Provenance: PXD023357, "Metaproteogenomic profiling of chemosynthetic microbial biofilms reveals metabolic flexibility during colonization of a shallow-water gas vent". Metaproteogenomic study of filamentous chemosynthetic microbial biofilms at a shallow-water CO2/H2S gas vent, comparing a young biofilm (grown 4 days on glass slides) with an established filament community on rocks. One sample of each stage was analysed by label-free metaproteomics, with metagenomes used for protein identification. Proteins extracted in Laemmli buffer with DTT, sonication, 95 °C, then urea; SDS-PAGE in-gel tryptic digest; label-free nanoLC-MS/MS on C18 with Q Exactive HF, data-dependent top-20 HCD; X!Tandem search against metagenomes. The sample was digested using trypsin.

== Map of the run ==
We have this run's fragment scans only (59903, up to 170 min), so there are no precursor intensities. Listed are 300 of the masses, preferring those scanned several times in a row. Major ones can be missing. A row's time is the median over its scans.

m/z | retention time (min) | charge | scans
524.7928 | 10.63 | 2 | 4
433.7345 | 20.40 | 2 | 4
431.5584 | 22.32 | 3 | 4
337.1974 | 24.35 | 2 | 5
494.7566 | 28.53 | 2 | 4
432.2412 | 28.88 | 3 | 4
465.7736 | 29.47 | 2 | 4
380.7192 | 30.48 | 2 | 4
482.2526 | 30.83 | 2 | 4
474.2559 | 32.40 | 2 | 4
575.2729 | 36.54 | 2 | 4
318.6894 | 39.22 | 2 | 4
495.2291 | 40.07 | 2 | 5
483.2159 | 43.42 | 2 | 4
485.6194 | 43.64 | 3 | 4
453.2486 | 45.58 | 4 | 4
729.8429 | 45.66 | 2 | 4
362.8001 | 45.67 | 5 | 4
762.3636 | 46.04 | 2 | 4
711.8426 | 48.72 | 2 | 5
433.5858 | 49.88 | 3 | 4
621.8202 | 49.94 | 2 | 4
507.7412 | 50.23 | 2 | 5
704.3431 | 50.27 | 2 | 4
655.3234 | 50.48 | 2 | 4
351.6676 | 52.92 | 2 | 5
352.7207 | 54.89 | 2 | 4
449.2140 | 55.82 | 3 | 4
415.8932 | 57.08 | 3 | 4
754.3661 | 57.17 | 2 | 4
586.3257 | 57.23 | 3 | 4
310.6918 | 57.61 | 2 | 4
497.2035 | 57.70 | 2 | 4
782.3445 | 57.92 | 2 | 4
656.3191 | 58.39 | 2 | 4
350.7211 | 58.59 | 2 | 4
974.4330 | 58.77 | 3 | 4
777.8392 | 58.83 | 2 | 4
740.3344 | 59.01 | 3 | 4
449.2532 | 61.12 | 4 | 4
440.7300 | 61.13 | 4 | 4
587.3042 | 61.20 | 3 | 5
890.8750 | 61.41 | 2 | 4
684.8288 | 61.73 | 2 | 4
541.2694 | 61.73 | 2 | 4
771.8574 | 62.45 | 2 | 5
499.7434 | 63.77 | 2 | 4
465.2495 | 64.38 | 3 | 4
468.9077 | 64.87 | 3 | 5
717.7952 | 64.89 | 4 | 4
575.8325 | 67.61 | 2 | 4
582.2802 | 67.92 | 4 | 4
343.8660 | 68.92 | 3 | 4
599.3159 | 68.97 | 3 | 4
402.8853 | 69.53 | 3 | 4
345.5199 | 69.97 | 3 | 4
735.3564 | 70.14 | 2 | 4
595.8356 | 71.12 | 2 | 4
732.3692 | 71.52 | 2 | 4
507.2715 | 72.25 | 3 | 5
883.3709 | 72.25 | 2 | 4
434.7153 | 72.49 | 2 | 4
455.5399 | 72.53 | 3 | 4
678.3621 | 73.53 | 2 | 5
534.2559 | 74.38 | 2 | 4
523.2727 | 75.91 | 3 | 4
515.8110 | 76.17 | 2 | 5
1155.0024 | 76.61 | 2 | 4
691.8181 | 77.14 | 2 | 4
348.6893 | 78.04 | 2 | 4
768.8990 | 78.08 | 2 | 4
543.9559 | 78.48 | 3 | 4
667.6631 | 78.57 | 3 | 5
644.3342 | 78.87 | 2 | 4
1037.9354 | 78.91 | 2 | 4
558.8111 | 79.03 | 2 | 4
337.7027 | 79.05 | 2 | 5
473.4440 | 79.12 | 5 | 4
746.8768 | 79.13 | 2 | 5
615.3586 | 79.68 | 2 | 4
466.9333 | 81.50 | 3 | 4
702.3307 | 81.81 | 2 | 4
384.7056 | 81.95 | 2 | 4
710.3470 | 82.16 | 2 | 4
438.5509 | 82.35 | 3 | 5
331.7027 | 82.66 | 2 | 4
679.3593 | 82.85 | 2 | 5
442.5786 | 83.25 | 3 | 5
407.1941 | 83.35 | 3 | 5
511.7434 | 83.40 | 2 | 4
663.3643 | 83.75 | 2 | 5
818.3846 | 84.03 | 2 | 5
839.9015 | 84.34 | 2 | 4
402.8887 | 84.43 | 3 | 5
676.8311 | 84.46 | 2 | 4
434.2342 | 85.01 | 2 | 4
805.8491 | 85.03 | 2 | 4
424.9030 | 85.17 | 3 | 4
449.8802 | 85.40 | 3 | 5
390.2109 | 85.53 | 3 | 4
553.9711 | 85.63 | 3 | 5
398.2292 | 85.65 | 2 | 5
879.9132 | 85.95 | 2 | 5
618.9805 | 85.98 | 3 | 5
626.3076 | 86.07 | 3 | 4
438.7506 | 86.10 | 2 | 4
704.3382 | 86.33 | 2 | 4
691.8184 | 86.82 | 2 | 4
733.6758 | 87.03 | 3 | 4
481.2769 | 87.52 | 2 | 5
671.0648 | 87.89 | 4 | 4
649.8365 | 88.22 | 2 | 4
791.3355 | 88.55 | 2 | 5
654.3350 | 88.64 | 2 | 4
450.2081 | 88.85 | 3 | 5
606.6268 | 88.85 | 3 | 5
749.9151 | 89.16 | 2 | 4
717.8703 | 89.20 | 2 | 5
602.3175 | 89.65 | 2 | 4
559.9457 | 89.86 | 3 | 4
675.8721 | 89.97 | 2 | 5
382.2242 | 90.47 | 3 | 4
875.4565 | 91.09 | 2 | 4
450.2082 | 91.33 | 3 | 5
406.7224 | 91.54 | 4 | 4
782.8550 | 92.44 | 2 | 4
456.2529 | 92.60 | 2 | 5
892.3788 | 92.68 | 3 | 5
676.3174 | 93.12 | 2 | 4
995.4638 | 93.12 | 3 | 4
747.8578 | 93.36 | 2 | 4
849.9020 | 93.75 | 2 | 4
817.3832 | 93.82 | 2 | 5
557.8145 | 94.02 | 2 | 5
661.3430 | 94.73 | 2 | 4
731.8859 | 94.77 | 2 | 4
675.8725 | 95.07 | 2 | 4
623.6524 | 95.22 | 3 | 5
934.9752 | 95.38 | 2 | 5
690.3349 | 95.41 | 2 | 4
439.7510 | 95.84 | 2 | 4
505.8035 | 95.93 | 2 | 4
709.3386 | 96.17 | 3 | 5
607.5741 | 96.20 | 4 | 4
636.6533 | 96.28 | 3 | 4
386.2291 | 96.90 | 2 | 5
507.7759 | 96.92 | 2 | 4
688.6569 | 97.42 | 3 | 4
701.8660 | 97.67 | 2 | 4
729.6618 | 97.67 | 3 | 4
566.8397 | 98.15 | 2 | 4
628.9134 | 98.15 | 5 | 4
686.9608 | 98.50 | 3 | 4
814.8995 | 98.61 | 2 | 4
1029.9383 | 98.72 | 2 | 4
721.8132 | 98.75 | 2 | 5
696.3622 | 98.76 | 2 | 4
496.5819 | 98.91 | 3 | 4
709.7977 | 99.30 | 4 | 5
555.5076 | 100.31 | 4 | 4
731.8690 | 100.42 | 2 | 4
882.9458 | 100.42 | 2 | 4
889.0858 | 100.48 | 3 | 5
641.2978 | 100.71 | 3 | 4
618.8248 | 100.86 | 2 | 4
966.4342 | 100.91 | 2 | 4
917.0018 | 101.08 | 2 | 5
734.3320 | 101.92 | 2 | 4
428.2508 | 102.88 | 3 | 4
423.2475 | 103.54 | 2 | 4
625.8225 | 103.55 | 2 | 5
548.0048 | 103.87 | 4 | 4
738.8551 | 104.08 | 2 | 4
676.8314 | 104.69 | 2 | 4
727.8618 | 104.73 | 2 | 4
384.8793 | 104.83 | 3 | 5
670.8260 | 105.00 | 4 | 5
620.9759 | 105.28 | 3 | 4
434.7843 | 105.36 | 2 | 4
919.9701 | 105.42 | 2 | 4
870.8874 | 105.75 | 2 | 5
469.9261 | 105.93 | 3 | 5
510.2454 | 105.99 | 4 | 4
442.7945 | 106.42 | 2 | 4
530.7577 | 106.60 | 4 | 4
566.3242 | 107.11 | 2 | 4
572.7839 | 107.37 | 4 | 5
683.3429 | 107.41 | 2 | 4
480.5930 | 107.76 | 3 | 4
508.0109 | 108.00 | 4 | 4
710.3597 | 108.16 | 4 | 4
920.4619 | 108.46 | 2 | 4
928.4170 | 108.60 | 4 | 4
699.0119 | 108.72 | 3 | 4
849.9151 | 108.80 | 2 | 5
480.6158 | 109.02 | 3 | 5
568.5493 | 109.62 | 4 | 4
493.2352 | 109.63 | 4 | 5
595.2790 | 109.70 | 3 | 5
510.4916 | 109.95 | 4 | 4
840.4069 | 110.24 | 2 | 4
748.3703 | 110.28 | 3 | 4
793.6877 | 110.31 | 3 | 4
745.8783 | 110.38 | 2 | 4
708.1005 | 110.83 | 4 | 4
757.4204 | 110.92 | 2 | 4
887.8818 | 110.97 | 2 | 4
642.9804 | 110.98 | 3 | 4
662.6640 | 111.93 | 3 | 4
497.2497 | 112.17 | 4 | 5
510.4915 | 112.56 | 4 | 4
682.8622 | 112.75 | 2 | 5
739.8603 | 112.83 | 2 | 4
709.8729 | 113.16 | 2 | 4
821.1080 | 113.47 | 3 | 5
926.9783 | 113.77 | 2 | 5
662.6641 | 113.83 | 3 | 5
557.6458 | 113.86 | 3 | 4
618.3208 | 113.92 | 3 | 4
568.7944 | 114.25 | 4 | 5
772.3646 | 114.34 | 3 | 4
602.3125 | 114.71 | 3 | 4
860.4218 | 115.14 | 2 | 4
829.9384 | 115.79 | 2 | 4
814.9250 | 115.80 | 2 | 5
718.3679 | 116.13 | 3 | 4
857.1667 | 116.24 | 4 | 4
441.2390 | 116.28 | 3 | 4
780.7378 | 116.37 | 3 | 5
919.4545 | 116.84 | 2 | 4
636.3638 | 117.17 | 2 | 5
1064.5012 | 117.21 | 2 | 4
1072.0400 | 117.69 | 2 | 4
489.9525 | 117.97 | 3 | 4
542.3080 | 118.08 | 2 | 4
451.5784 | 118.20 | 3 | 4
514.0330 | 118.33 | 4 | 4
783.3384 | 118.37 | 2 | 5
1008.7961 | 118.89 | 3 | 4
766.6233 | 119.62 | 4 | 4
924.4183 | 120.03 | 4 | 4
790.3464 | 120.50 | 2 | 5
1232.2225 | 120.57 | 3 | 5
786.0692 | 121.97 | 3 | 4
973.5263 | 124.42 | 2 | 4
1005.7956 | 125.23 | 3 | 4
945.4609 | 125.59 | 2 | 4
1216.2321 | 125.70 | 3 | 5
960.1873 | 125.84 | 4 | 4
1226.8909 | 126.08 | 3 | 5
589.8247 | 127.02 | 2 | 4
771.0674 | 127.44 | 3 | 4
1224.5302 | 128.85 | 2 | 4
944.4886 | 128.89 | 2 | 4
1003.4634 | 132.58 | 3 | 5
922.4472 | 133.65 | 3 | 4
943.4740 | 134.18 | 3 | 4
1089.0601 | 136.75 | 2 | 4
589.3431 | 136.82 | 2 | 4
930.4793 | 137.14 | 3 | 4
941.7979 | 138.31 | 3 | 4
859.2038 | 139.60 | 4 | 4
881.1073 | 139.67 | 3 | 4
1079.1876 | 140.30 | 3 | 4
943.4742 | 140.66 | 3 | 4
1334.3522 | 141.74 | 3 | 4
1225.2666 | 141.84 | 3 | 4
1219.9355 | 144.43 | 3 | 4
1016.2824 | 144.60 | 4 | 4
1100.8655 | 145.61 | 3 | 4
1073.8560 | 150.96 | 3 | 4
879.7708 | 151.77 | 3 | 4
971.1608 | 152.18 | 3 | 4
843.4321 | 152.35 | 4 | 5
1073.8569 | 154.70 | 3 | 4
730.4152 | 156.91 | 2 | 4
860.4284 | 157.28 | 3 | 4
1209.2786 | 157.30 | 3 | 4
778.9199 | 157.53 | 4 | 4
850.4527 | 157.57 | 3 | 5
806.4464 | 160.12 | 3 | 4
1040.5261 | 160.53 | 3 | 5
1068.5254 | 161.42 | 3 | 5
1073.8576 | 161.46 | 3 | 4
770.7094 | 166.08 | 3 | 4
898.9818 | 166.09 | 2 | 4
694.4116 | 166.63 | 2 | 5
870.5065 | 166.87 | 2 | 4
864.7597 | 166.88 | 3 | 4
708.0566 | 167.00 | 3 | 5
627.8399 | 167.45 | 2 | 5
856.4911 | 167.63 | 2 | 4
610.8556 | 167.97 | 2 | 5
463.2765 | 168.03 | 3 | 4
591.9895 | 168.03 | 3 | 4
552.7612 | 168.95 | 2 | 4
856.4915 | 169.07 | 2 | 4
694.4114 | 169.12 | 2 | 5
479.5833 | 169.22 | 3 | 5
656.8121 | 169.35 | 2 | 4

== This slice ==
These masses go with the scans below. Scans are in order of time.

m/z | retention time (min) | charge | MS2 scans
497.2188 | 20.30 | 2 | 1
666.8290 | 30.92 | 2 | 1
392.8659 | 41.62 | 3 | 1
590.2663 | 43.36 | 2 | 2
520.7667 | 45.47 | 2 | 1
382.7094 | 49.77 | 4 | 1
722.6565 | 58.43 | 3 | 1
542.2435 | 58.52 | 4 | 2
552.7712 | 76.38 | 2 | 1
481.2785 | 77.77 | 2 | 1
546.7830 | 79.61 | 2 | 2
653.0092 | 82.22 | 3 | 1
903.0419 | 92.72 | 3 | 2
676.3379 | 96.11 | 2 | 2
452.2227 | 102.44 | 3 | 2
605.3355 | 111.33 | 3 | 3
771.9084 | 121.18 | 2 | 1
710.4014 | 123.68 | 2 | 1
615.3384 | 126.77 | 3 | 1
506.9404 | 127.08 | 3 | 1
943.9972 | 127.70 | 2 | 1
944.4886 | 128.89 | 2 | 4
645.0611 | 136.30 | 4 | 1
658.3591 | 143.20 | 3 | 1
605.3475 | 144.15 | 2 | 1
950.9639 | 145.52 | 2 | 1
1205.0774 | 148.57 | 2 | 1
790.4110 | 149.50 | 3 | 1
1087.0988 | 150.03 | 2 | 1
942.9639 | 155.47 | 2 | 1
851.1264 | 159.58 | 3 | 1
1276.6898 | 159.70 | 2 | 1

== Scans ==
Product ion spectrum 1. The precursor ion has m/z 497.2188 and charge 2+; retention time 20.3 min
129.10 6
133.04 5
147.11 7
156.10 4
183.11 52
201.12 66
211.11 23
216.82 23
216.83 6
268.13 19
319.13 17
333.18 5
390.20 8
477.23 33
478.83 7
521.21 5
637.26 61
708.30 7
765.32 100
Matches:
  EVGAC[Carbamidomethyl]SGGEK (99%)
Peak labels:
129.10	y1-H2O
133.04	immonium C(cam)
147.11	y1
201.12	a2
211.11	b2-H2O
268.13	b3-H2O
319.13	y6++
333.18	y3
390.20	y4
477.23	y5
637.26	y6
708.30	y7
765.32	y8

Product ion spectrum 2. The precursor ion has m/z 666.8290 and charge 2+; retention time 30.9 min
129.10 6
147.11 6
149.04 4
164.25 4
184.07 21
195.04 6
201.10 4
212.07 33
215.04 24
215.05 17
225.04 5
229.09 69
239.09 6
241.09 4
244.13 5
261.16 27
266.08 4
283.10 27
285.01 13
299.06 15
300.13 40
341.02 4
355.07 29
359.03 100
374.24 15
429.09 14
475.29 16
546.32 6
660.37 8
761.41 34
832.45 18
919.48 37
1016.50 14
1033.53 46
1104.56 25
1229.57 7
Matches:
  NNSNAATNATLNK (99%)
Peak labels:
129.10	y1-H2O
147.11	y1
201.10	a2
212.07	b2-NH3
229.09	b2
244.13	y2-NH3
261.16	y2
374.24	y3
475.29	y4
546.32	y5
660.37	y6
761.41	y7
832.45	y8
1104.56	y11

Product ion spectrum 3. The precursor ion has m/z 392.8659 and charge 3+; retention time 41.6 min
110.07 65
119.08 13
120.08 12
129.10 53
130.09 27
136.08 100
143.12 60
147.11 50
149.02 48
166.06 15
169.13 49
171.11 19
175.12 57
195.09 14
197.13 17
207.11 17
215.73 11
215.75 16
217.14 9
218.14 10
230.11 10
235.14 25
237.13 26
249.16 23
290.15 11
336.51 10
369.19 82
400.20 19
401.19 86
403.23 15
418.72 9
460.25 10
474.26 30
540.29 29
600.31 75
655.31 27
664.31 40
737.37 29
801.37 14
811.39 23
Matches:
  LYVHGM[Oxidation]VGER (90%)
Peak labels:
110.07	immonium H
136.08	immonium Y
175.12	y1
249.16	a2
369.19	y7-CH4SO++
400.20	internal YVH
401.19	y7++
460.25	y4
600.31	y6-CH4SO
664.31	y6
737.37	y7-CH4SO
801.37	y7

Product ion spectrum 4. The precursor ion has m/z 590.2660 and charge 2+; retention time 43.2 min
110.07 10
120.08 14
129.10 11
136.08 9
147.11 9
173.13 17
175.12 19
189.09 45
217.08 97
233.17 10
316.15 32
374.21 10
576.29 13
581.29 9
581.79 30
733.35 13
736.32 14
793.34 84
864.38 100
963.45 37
Matches:
  SEVAGC[Carbamidomethyl]AMAGAR (99%)
Peak labels:
175.12	y1
189.09	a2
217.08	b2
316.15	b3
374.21	y4
576.29	y6
736.32	y7
793.34	y8
864.38	y9
963.45	y10

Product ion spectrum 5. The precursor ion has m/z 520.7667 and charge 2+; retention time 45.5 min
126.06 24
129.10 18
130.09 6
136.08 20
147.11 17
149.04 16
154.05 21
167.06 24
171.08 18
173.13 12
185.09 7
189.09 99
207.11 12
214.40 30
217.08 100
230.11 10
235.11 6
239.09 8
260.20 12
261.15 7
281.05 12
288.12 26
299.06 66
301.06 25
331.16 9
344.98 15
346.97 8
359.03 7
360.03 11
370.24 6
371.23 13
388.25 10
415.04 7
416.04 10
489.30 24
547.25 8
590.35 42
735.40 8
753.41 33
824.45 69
Matches:
  SEAYTTQLK (99%)
Peak labels:
129.10	y1-H2O
130.09	y1-NH3
136.08	immonium Y
147.11	y1
189.09	a2
207.11	internal AY-CO
217.08	b2
230.11	internal TQ
235.11	internal AY
260.20	y2
288.12	b3
331.16	internal TTQ
370.24	y3-H2O
371.23	y3-NH3
388.25	y3
489.30	y4
590.35	y5
735.40	y6-H2O
753.41	y6
824.45	y7

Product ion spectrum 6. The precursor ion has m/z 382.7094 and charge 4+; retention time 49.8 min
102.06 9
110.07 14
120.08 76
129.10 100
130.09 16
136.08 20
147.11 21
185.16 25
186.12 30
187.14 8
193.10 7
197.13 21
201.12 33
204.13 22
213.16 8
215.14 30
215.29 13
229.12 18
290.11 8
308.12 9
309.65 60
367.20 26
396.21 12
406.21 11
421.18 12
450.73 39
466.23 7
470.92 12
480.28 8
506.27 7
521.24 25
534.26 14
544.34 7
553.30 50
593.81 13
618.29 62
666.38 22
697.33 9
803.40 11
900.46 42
Matches:
  VELTGKPGEHIYGK (99%)
Peak labels:
102.06	immonium E
110.07	immonium H
129.10	y1-H2O
130.09	y1-NH3
136.08	immonium Y
147.11	y1
186.12	y2-H2O
201.12	a2
204.13	y2
229.12	b2
367.20	y3
396.21	y11+++
421.18	internal PGEH
450.73	y8++
480.28	y4
534.26	internal PGEHI
593.81	y11++
697.33	internal PGEHIY
803.40	y7
900.46	y8

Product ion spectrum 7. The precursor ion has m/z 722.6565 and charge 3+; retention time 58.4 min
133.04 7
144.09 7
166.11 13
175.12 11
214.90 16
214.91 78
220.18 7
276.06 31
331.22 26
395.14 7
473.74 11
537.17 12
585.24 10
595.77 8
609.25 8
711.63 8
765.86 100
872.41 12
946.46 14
Matches:
  C[Carbamidomethyl]DFNVPKDEDGNITDDRR (90%)
Peak labels:
133.04	a1
166.11	y2++
175.12	y1
276.06	b2
331.22	y2
395.14	a3
473.74	y8++
537.17	b4
595.77	y10++
765.86	y13++
872.41	y15++
946.46	y8

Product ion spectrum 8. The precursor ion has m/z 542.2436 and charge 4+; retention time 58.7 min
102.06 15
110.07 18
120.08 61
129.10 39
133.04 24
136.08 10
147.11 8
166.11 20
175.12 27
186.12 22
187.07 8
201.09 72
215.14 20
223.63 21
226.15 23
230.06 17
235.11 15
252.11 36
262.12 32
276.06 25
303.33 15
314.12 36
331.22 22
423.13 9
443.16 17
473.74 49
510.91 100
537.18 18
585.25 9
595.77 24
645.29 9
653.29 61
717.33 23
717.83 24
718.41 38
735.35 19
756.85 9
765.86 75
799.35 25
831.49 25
Same neutral mass as scan 7, in a different charge state and at about the same time. The peaks in common include that scan's b2, b4, y1, y2, y2++, y8++, y10++ and y13++.
Matches:
  C[Carbamidomethyl]DFNVPKDEDGNITDDRR (99%)
Peak labels:
102.06	immonium E
120.08	immonium F
133.04	a1
166.11	y2++
175.12	y1
215.14	internal IT
223.63	y3++
226.15	internal PK
262.12	internal FN
276.06	b2
331.22	y2
423.13	b3
473.74	y8++
510.91	y13+++
537.18	b4
585.25	internal PKDED
595.77	y10++
645.29	y5-NH3
653.29	y11++
717.33	y12++
717.83	y12++ 13C
756.85	y13-H2O++
765.86	y13++

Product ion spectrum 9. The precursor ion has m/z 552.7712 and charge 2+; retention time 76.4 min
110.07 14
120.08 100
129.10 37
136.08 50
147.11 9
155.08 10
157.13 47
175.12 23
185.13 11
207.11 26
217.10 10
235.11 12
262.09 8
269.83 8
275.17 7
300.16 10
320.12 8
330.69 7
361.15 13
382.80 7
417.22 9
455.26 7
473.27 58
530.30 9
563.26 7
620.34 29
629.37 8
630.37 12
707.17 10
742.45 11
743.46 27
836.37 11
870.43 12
Matches:
  FSSYFPTQK (90%)
Peak labels:
120.08	immonium F
129.10	y1-H2O
136.08	immonium Y
147.11	y1
207.11	a2
217.10	b2-H2O
235.11	b2
275.17	y2
455.26	y4-H2O
473.27	y4
620.34	y5
870.43	y7

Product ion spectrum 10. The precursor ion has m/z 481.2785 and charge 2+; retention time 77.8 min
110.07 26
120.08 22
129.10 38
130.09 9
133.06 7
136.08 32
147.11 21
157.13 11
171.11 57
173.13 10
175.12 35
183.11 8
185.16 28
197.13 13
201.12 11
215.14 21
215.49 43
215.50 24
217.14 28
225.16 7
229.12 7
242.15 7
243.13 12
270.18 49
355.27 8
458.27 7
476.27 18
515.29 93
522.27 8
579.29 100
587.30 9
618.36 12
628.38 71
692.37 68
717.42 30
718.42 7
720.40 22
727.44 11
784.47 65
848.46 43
Matches:
  IGVIGSIM[Oxidation]R (99%)
Peak labels:
171.11	b2
175.12	y1
270.18	b3
458.27	y4-CH4SO
515.29	y5-CH4SO
522.27	y4
579.29	y5
628.38	y6-CH4SO
692.37	y6
727.44	y7-CH4SO
784.47	y8-CH4SO
848.46	y8

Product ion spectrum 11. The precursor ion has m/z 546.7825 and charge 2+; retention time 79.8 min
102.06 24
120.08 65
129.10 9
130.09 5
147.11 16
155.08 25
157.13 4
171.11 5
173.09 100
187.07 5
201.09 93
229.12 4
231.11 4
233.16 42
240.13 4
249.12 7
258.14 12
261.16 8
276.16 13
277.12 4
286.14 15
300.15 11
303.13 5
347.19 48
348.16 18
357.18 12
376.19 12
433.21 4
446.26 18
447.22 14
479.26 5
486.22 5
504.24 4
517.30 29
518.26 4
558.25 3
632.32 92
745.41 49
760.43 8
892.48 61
Matches:
  AEFIDAVAEK (99%)
Peak labels:
102.06	immonium E
120.08	immonium F
129.10	y1-H2O
130.09	y1-NH3
147.11	y1
171.11	internal AV
173.09	a2
187.07	internal DA
201.09	b2
229.12	internal ID
233.16	internal FI-CO
249.12	internal EF-CO
258.14	y2-H2O
261.16	internal FI
276.16	y2
277.12	internal EF
286.14	internal DAV
300.15	internal IDA
347.19	y3
348.16	b3
357.18	internal DAVA
376.19	internal FID
446.26	y4
447.22	internal FIDA
517.30	y5
558.25	b5-H2O
632.32	y6
745.41	y7
892.48	y8

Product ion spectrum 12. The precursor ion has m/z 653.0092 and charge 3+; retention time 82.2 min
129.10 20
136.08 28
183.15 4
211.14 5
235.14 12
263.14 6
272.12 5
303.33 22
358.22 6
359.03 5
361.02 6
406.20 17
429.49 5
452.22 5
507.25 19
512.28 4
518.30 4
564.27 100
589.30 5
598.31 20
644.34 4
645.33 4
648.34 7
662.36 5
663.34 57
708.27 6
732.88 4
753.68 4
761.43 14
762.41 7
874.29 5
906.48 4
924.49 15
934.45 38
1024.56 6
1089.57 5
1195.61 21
Matches:
  EKGHPLVYVGDVVGTGSSR (99%)
Peak labels:
136.08	immonium Y
183.15	internal PL-CO
211.14	internal PL
235.14	internal VY-CO
263.14	internal VY
272.12	internal VGD
406.20	y4
452.22	b4
507.25	y5
512.28	b9++
564.27	y6
589.30	b11-H2O++
598.31	b11++
644.34	b6-H2O
645.33	b6-NH3
662.36	b6
663.34	y7
761.43	b7
762.41	y8
906.48	b8-H2O
924.49	b8
934.45	y10
1195.61	b11

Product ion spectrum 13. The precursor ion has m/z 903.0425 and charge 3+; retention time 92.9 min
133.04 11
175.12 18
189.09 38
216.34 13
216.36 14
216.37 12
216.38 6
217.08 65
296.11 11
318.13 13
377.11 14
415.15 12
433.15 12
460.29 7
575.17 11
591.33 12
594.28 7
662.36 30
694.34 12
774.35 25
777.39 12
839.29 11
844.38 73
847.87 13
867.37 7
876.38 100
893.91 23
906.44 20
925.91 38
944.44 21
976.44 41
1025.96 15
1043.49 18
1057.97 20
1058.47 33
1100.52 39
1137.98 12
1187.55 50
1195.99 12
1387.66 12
Matches: none found

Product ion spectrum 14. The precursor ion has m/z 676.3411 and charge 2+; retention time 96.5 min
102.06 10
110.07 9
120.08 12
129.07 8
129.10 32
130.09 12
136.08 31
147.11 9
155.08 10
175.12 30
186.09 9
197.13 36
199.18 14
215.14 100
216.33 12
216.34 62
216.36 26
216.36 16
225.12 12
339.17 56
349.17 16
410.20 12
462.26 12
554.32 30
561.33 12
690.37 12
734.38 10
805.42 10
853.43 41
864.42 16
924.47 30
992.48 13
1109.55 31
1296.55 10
Matches:
  EINAAYEVLSDK (99%)
Peak labels:
102.06	a1
129.10	y1-H2O
130.09	y1-NH3
136.08	immonium Y
147.11	y1
186.09	internal NA
215.14	a2
225.12	b2-H2O
339.17	b3-H2O
349.17	y3
410.20	b4-H2O
462.26	y4
561.33	y5
690.37	y6
853.43	y7
924.47	y8
1109.55	y10

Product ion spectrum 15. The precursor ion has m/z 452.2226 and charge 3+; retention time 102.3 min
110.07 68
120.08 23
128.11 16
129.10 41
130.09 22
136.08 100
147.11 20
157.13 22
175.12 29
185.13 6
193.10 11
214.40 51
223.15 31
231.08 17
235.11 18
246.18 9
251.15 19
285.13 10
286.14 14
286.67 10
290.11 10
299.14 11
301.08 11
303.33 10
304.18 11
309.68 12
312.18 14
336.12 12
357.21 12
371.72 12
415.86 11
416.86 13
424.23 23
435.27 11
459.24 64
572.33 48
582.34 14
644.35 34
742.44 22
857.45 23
Matches:
  NGYYDGLIFHR (98%)
Peak labels:
110.07	immonium H
120.08	immonium F
136.08	immonium Y
175.12	y1
285.13	internal FH
286.14	internal DGL
286.67	y4++
312.18	y2
336.12	internal YDG
371.72	y6++
459.24	y3
572.33	y4
742.44	y6
857.45	y7

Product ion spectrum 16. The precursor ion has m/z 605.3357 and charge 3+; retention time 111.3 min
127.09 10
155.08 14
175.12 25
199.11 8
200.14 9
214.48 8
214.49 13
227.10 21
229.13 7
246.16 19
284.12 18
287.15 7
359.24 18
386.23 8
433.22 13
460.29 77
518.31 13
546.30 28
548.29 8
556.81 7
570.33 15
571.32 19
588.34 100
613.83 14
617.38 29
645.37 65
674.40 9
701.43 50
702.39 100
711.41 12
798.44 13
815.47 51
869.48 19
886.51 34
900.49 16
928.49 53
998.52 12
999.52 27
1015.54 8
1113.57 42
Matches:
  FREIVGPEANLQTLAR (99%)
Peak labels:
127.09	internal GP-CO
155.08	internal GP
175.12	y1
199.11	internal PE-CO
227.10	internal PE
229.13	y2-NH3
246.16	y2
284.12	internal GPE
287.15	b2-NH3
359.24	y3
433.22	b3
460.29	y4
518.31	a4
546.30	b4
556.81	y10++
570.33	y5-H2O
571.32	y5-NH3
588.34	y5
613.83	b11++
617.38	a5
645.37	b5
674.40	a6
701.43	y6
702.39	b6
798.44	y7-NH3
815.47	y7
869.48	y8-NH3
886.51	y8
900.49	a8
928.49	b8
998.52	y9-NH3
999.52	b9
1015.54	y9
1113.57	b10

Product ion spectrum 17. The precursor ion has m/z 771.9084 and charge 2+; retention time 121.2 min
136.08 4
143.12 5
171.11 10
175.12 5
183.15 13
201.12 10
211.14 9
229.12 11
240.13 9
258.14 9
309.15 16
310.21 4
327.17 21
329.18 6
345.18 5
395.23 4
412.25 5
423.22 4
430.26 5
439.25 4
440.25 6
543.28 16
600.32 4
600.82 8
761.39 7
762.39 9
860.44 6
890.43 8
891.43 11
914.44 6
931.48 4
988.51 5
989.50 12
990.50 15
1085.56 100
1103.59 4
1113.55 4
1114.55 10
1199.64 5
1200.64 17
Matches:
  GLSSIPGAGAEILSDR (99%)
Peak labels:
143.12	a2
171.11	b2
175.12	y1
183.15	internal IP-CO
201.12	internal LS
211.14	internal IP
240.13	b3-H2O
258.14	b3
327.17	b4-H2O
345.18	b4
440.25	b5-H2O
543.28	y11++
860.44	y8
931.48	y9
988.51	y10
1085.56	y11
Apparently also in the isolation window: DLLPIVEGSNVQTR, charge 2, m/z 770.92; its peaks: b2 229.12, b4 439.25, y7 761.39, y8 890.43, y9 989.50, y11 1199.64

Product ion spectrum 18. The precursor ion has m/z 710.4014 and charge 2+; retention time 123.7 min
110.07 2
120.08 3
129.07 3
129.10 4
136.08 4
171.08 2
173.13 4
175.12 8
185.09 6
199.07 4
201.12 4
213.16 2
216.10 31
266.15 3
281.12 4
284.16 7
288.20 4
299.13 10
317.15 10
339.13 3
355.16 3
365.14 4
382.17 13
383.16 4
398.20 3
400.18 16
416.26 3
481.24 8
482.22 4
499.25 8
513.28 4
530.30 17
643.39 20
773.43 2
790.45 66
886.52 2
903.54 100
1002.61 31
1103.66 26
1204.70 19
Matches:
  TNTTVIFINQLR (55%)
  TNTTVIFINQIR (45%)
Mass alone cannot separate the I and L versions.
Peak labels for the leading candidate:
120.08	immonium F
173.13	internal TV-CO
175.12	y1
199.07	b2-NH3
201.12	internal TV
213.16	internal VI
216.10	b2
288.20	y2
299.13	b3-H2O
317.15	b3
400.18	b4-H2O
416.26	y3
499.25	b5-H2O
513.28	y4-NH3
530.30	y4
643.39	y5
773.43	y6-NH3
790.45	y6
886.52	y7-NH3
903.54	y7
1002.61	y8
1103.66	y9
1204.70	y10

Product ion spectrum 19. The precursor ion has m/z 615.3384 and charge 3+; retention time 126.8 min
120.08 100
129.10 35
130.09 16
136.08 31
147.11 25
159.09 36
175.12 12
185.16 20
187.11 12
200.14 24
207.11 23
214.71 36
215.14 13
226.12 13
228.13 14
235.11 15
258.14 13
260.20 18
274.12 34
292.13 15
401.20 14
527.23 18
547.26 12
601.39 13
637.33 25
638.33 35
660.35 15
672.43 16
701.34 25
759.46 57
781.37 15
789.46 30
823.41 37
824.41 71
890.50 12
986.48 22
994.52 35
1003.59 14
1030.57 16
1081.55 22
Matches:
  TDKLENIGDVSAELVLK (99%)
Peak labels:
129.10	y1-H2O
130.09	y1-NH3
147.11	y1
258.14	internal VSA
260.20	y2
401.20	internal SAEL
601.39	y5
672.43	y6
701.34	b6
759.46	y7
986.48	b9
1030.57	y10

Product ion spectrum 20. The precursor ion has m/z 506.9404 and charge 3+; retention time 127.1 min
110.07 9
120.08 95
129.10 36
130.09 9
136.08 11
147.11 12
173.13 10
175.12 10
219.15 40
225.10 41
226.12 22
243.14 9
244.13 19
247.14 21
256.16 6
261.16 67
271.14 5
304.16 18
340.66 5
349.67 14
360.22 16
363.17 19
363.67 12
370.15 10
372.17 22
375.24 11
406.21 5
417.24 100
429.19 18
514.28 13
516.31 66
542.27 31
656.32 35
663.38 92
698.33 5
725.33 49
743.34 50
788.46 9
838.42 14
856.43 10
Matches:
  SHFGLNSLFVGVNK (50%)
  SHFGINSLFVGVNK (50%)
Mass alone cannot separate the I and L versions.
Peak labels for the leading candidate:
110.07	immonium H
120.08	immonium F
129.10	y1-H2O
130.09	y1-NH3
147.11	y1
219.15	internal FV-CO
225.10	b2
243.14	y2-H2O
244.13	y2-NH3
247.14	internal FV
256.16	internal VGV
261.16	y2
271.14	internal GVN
304.16	internal FVG
360.22	y3
363.17	b7-H2O++
363.67	b7-NH3++
372.17	b3
417.24	y4
429.19	b4
514.28	a5
516.31	y5
542.27	b5
656.32	b6
663.38	y6
725.33	b7-H2O
743.34	b7
838.42	b8-H2O
856.43	b8

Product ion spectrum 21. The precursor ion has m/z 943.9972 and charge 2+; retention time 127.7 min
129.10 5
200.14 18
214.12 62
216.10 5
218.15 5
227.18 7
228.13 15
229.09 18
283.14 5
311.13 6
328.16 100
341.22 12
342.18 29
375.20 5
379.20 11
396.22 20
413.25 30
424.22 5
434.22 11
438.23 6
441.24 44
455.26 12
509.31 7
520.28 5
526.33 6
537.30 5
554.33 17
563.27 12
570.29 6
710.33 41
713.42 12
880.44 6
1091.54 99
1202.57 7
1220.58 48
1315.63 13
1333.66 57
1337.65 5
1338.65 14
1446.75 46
Matches:
  VNNIIIEPNAVFEGETK (99%)
Peak labels:
129.10	y1-H2O
200.14	internal NI-CO
214.12	b2
227.18	internal II
228.13	internal NI
229.09	internal NN
283.14	internal PNA
311.13	b3-NH3
328.16	b3
341.22	internal NII
342.18	internal NNI
413.25	a4
424.22	b4-NH3
434.22	y4
441.24	b4
455.26	internal NNII
526.33	a5
537.30	b5-NH3
554.33	b5
563.27	y5
710.33	y6
880.44	y8
1091.54	y10
1202.57	y11-H2O
1220.58	y11
1333.66	y12
1446.75	y13

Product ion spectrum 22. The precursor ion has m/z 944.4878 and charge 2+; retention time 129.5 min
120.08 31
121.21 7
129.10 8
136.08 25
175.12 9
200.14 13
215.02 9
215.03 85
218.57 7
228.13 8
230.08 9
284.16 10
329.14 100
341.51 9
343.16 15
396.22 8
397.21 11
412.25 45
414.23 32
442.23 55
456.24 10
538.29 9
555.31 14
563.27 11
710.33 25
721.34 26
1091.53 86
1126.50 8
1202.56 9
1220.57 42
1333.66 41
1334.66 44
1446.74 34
Compared with scan 21, this peptide measures about 0.98 Da heavier. Shared peaks include scan 21's y5, y6, y10, y11, y12 and y13. Shifted by that mass: scan 21's b3 to 329.14, b4 to 442.23, b5 to 555.31.
Matches:
  VN[Deamidated]NIIIEPNAVFEGETK (65%)
  VNN[Deamidated]IIIEPNAVFEGETK (25%)
The fragments leave the site open.
Peak labels for the leading candidate:
120.08	immonium F
129.10	y1-H2O
200.14	internal NI-CO
228.13	internal NI
230.08	internal N[Deamidated]N
329.14	b3
343.16	internal N[Deamidated]NI
414.23	a4
442.23	b4
456.24	internal N[Deamidated]NII
538.29	b5-NH3
555.31	b5
563.27	y5
710.33	y6
1091.53	y10
1202.56	y11-H2O
1220.57	y11
1333.66	y12
1334.66	y12 13C
1446.74	y13

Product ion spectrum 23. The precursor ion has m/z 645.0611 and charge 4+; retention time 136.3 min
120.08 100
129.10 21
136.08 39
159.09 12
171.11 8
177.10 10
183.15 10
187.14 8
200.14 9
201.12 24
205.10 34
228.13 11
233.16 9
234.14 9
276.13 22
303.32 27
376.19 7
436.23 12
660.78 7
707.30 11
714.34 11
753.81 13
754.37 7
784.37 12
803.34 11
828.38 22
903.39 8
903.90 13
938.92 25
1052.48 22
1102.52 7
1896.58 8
Matches:
  FGAVVNIASIVGETGNAGQTNYAASK plus a calcium ion in place of two protons (+37.947 Da), site not determined (40%)
Peak labels:
120.08	immonium F
129.10	y1-H2O
136.08	immonium Y
171.11	internal AV
177.10	a2
200.14	internal NI-CO
201.12	internal SI
205.10	b2
228.13	internal NI
234.14	y2
276.13	b3
753.81	y15++
754.37	y7
803.34	y16++
903.39	y18++
903.90	y18++ 13C
938.92	y19++
1052.48	y21++

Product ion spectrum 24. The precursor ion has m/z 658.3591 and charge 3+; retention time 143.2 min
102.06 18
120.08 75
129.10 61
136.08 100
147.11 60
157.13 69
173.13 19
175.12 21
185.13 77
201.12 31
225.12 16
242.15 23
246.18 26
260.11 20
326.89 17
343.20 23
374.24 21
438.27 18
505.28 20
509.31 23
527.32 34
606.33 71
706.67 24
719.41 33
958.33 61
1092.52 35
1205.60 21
Matches:
  IAIGTAIQLDEELTMQVK (99%)
Peak labels:
102.06	immonium E
129.10	y1-H2O
147.11	y1
157.13	a2
185.13	b2
242.15	internal IQ
246.18	y2
260.11	internal MQ
343.20	internal AIGT
374.24	y3
438.27	b5-H2O
505.28	y4
509.31	b6-H2O
527.32	b6
606.33	y5
719.41	y6
1092.52	y9
1205.60	y10

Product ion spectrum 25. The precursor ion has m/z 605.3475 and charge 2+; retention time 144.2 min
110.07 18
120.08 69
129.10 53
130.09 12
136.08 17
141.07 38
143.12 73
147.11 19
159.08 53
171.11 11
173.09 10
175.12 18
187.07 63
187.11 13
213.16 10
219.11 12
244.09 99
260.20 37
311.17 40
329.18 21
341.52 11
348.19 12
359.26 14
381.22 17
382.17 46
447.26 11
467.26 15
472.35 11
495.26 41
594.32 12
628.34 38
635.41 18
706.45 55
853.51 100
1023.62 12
Matches:
  GEGIFAYIVLK (80%)
  GEGIFAYLVLK (20%)
Mass alone cannot separate the I and L versions.
Peak labels for the leading candidate:
120.08	immonium F
129.10	y1-H2O
130.09	y1-NH3
136.08	immonium Y
143.12	internal GI-CO
147.11	y1
159.08	a2
171.11	internal GI
187.07	b2
213.16	internal IV
219.11	internal FA
244.09	b3
260.20	y2
348.19	internal AYI
359.26	y3
382.17	internal FAY
447.26	internal AYIV
472.35	y4
495.26	internal IFAY
635.41	y5
706.45	y6
853.51	y7
1023.62	y9

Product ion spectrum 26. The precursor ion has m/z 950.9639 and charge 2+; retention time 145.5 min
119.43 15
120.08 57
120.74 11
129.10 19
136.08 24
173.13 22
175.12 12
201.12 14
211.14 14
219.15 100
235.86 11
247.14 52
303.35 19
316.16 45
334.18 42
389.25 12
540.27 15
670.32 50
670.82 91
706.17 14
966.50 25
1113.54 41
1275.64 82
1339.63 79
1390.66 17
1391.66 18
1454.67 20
Matches:
  FVSIDPEM[Oxidation]GMFLELTR (95%)
Peak labels:
120.08	immonium F
173.13	internal SI-CO
175.12	y1
201.12	internal SI
219.15	a2
247.14	b2
316.16	b3-H2O
334.18	b3
389.25	y3
670.32	y11++
966.50	y8
1113.54	y9
1275.64	y11-CH4SO
1339.63	y11
1390.66	y12-CH4SO
1391.66	y12-CH4SO 13C
1454.67	y12

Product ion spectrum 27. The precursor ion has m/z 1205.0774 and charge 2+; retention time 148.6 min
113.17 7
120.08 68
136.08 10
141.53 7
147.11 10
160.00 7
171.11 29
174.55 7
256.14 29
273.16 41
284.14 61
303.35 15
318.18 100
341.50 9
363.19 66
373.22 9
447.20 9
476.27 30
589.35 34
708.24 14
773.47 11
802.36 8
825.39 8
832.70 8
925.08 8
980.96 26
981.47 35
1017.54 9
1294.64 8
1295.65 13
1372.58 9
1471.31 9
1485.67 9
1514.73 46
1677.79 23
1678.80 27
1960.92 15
Matches:
  VAFMPWYGYNYEDAIIISEK (99%)
Peak labels:
120.08	immonium F
136.08	immonium Y
147.11	y1
171.11	b2
256.14	internal PW-CO
284.14	internal PW
318.18	b3
363.19	y3
447.20	internal PWY
476.27	y4
589.35	y5
773.47	y7
980.96	y16++
981.47	y16++ 13C
1017.54	y9
1294.64	y11
1295.65	y11 13C
1514.73	y13
1677.79	y14
1678.80	y14 13C
1960.92	y16

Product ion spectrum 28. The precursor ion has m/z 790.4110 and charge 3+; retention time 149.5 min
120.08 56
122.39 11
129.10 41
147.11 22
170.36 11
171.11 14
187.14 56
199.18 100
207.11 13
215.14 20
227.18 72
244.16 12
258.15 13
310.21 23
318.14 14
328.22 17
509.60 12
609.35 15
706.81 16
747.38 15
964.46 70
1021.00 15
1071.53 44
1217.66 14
Matches:
  ILTIGFDDEFTKELEVELEK with an M+1 precursor (90%)
Peak labels:
120.08	immonium F
129.10	y1-H2O
147.11	y1
171.11	internal IG
187.14	internal LT-CO
199.18	a2
215.14	internal LT
227.18	b2
258.15	y2-H2O
310.21	b3-H2O
328.22	b3
747.38	y12++
964.46	y16++
1021.00	y17++
1071.53	y18++
1217.66	y10

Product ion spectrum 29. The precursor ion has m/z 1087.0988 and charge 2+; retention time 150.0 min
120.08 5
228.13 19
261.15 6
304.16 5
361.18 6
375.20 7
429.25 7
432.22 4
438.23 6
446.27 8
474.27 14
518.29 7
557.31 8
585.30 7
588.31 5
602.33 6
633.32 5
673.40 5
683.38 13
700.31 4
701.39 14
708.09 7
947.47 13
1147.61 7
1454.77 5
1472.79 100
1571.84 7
Matches:
  GIGFVQVPTTLLSQVDASVGGK (90%)
Peak labels:
120.08	immonium F
228.13	b3
261.15	y3
304.16	internal GFV
375.20	b4
432.22	internal GFVQ
446.27	a5
474.27	b5
518.29	y6
585.30	b6-NH3
602.33	b6
633.32	y7
673.40	a7
683.38	b7-H2O
701.39	b7
947.47	y10
1454.77	y15-H2O
1472.79	y15
1571.84	y16

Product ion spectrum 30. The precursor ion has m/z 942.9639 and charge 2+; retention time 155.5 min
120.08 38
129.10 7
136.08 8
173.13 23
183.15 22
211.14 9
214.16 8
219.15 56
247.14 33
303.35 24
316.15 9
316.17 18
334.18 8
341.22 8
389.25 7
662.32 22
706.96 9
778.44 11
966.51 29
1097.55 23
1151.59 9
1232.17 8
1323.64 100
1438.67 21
Compared with scan 26, this peptide measures about 16.00 Da lighter. Recurring here: scan 26's b2, b3, y3 and y8. Moved by the same mass, divided by the ion's charge: that scan's y9 to 1097.55, y11 to 1323.64, y11++ to 662.32, y12 to 1438.67.
Matches:
  FVSIDPEMGMFLELTR (99%)
Peak labels:
120.08	immonium F
219.15	a2
247.14	b2
316.15	internal SID
316.17	b3-H2O
334.18	b3
389.25	y3
662.32	y11++
778.44	y6
966.51	y8
1097.55	y9
1323.64	y11
1438.67	y12

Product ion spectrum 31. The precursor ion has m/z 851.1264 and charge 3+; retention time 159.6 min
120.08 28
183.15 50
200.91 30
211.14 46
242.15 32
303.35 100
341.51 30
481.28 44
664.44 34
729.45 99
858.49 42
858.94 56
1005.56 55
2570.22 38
Matches:
  GNPLVIQLPIGAEEN[Deamidated]FEGVVDLVK (60%)
Peak labels:
120.08	immonium F
183.15	internal PL-CO
211.14	internal PL
242.15	internal IQ
481.28	b5
664.44	internal PLVIQL
729.45	y7
858.49	y8
858.94	y16++
1005.56	y9

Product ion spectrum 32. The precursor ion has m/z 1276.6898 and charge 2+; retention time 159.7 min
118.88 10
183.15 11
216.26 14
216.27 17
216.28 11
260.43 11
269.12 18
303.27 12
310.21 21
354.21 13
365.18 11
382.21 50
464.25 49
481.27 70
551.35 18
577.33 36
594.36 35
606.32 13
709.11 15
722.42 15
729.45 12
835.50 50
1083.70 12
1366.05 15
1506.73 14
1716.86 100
Matches:
  GNPLVIQLPIGAEEN[Deamidated]FEGVVDLVK with an M+1 precursor (90%)
Peak labels:
269.12	b3
310.21	internal PLV
354.21	a4
365.18	b4-NH3
382.21	b4
464.25	b5-NH3
481.27	b5
551.35	internal PLVIQ
577.33	b6-NH3
594.36	b6
722.42	b7
729.45	y7
835.50	b8
1506.73	y14
1716.86	y16

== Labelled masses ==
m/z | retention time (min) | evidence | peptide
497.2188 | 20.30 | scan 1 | EVGAC[Carbamidomethyl]SGGEK
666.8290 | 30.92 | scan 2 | NNSNAATNATLNK
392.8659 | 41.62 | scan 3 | LYVHGM[Oxidation]VGER
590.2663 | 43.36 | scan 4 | SEVAGC[Carbamidomethyl]AMAGAR
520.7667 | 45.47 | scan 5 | SEAYTTQLK
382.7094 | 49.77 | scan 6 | VELTGKPGEHIYGK
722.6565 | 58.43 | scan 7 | C[Carbamidomethyl]DFNVPKDEDGNITDDRR
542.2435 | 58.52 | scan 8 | C[Carbamidomethyl]DFNVPKDEDGNITDDRR
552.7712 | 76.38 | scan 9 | FSSYFPTQK
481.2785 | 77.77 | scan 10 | IGVIGSIM[Oxidation]R
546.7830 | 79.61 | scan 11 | AEFIDAVAEK
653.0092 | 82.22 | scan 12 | EKGHPLVYVGDVVGTGSSR
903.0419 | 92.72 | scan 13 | unlabelled
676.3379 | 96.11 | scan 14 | EINAAYEVLSDK
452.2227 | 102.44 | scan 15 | NGYYDGLIFHR
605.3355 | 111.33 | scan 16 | FREIVGPEANLQTLAR
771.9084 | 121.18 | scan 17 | GLSSIPGAGAEILSDR
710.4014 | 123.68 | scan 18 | TNTTVIFINQLR (I or L uncertain)
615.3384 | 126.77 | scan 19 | TDKLENIGDVSAELVLK
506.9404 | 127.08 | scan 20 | SHFGLNSLFVGVNK (I or L uncertain)
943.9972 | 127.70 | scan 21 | VNNIIIEPNAVFEGETK
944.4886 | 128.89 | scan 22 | VN[Deamidated]NIIIEPNAVFEGETK (site uncertain)
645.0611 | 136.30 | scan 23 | FGAVVNIASIVGETGNAGQTNYAASK, carrying a calcium ion in place of two protons (+37.947 Da) at an undetermined site (only a guess)
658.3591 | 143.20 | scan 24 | IAIGTAIQLDEELTMQVK
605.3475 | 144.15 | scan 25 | GEGIFAYIVLK (I or L uncertain)
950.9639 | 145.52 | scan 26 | FVSIDPEM[Oxidation]GMFLELTR
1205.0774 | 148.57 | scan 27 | VAFMPWYGYNYEDAIIISEK
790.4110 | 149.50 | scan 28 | ILTIGFDDEFTKELEVELEK with an M+1 precursor
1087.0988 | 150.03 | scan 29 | GIGFVQVPTTLLSQVDASVGGK
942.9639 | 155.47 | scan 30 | FVSIDPEMGMFLELTR
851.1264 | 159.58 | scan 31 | GNPLVIQLPIGAEEN[Deamidated]FEGVVDLVK (uncertain)
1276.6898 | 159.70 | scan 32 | GNPLVIQLPIGAEEN[Deamidated]FEGVVDLVK with an M+1 precursor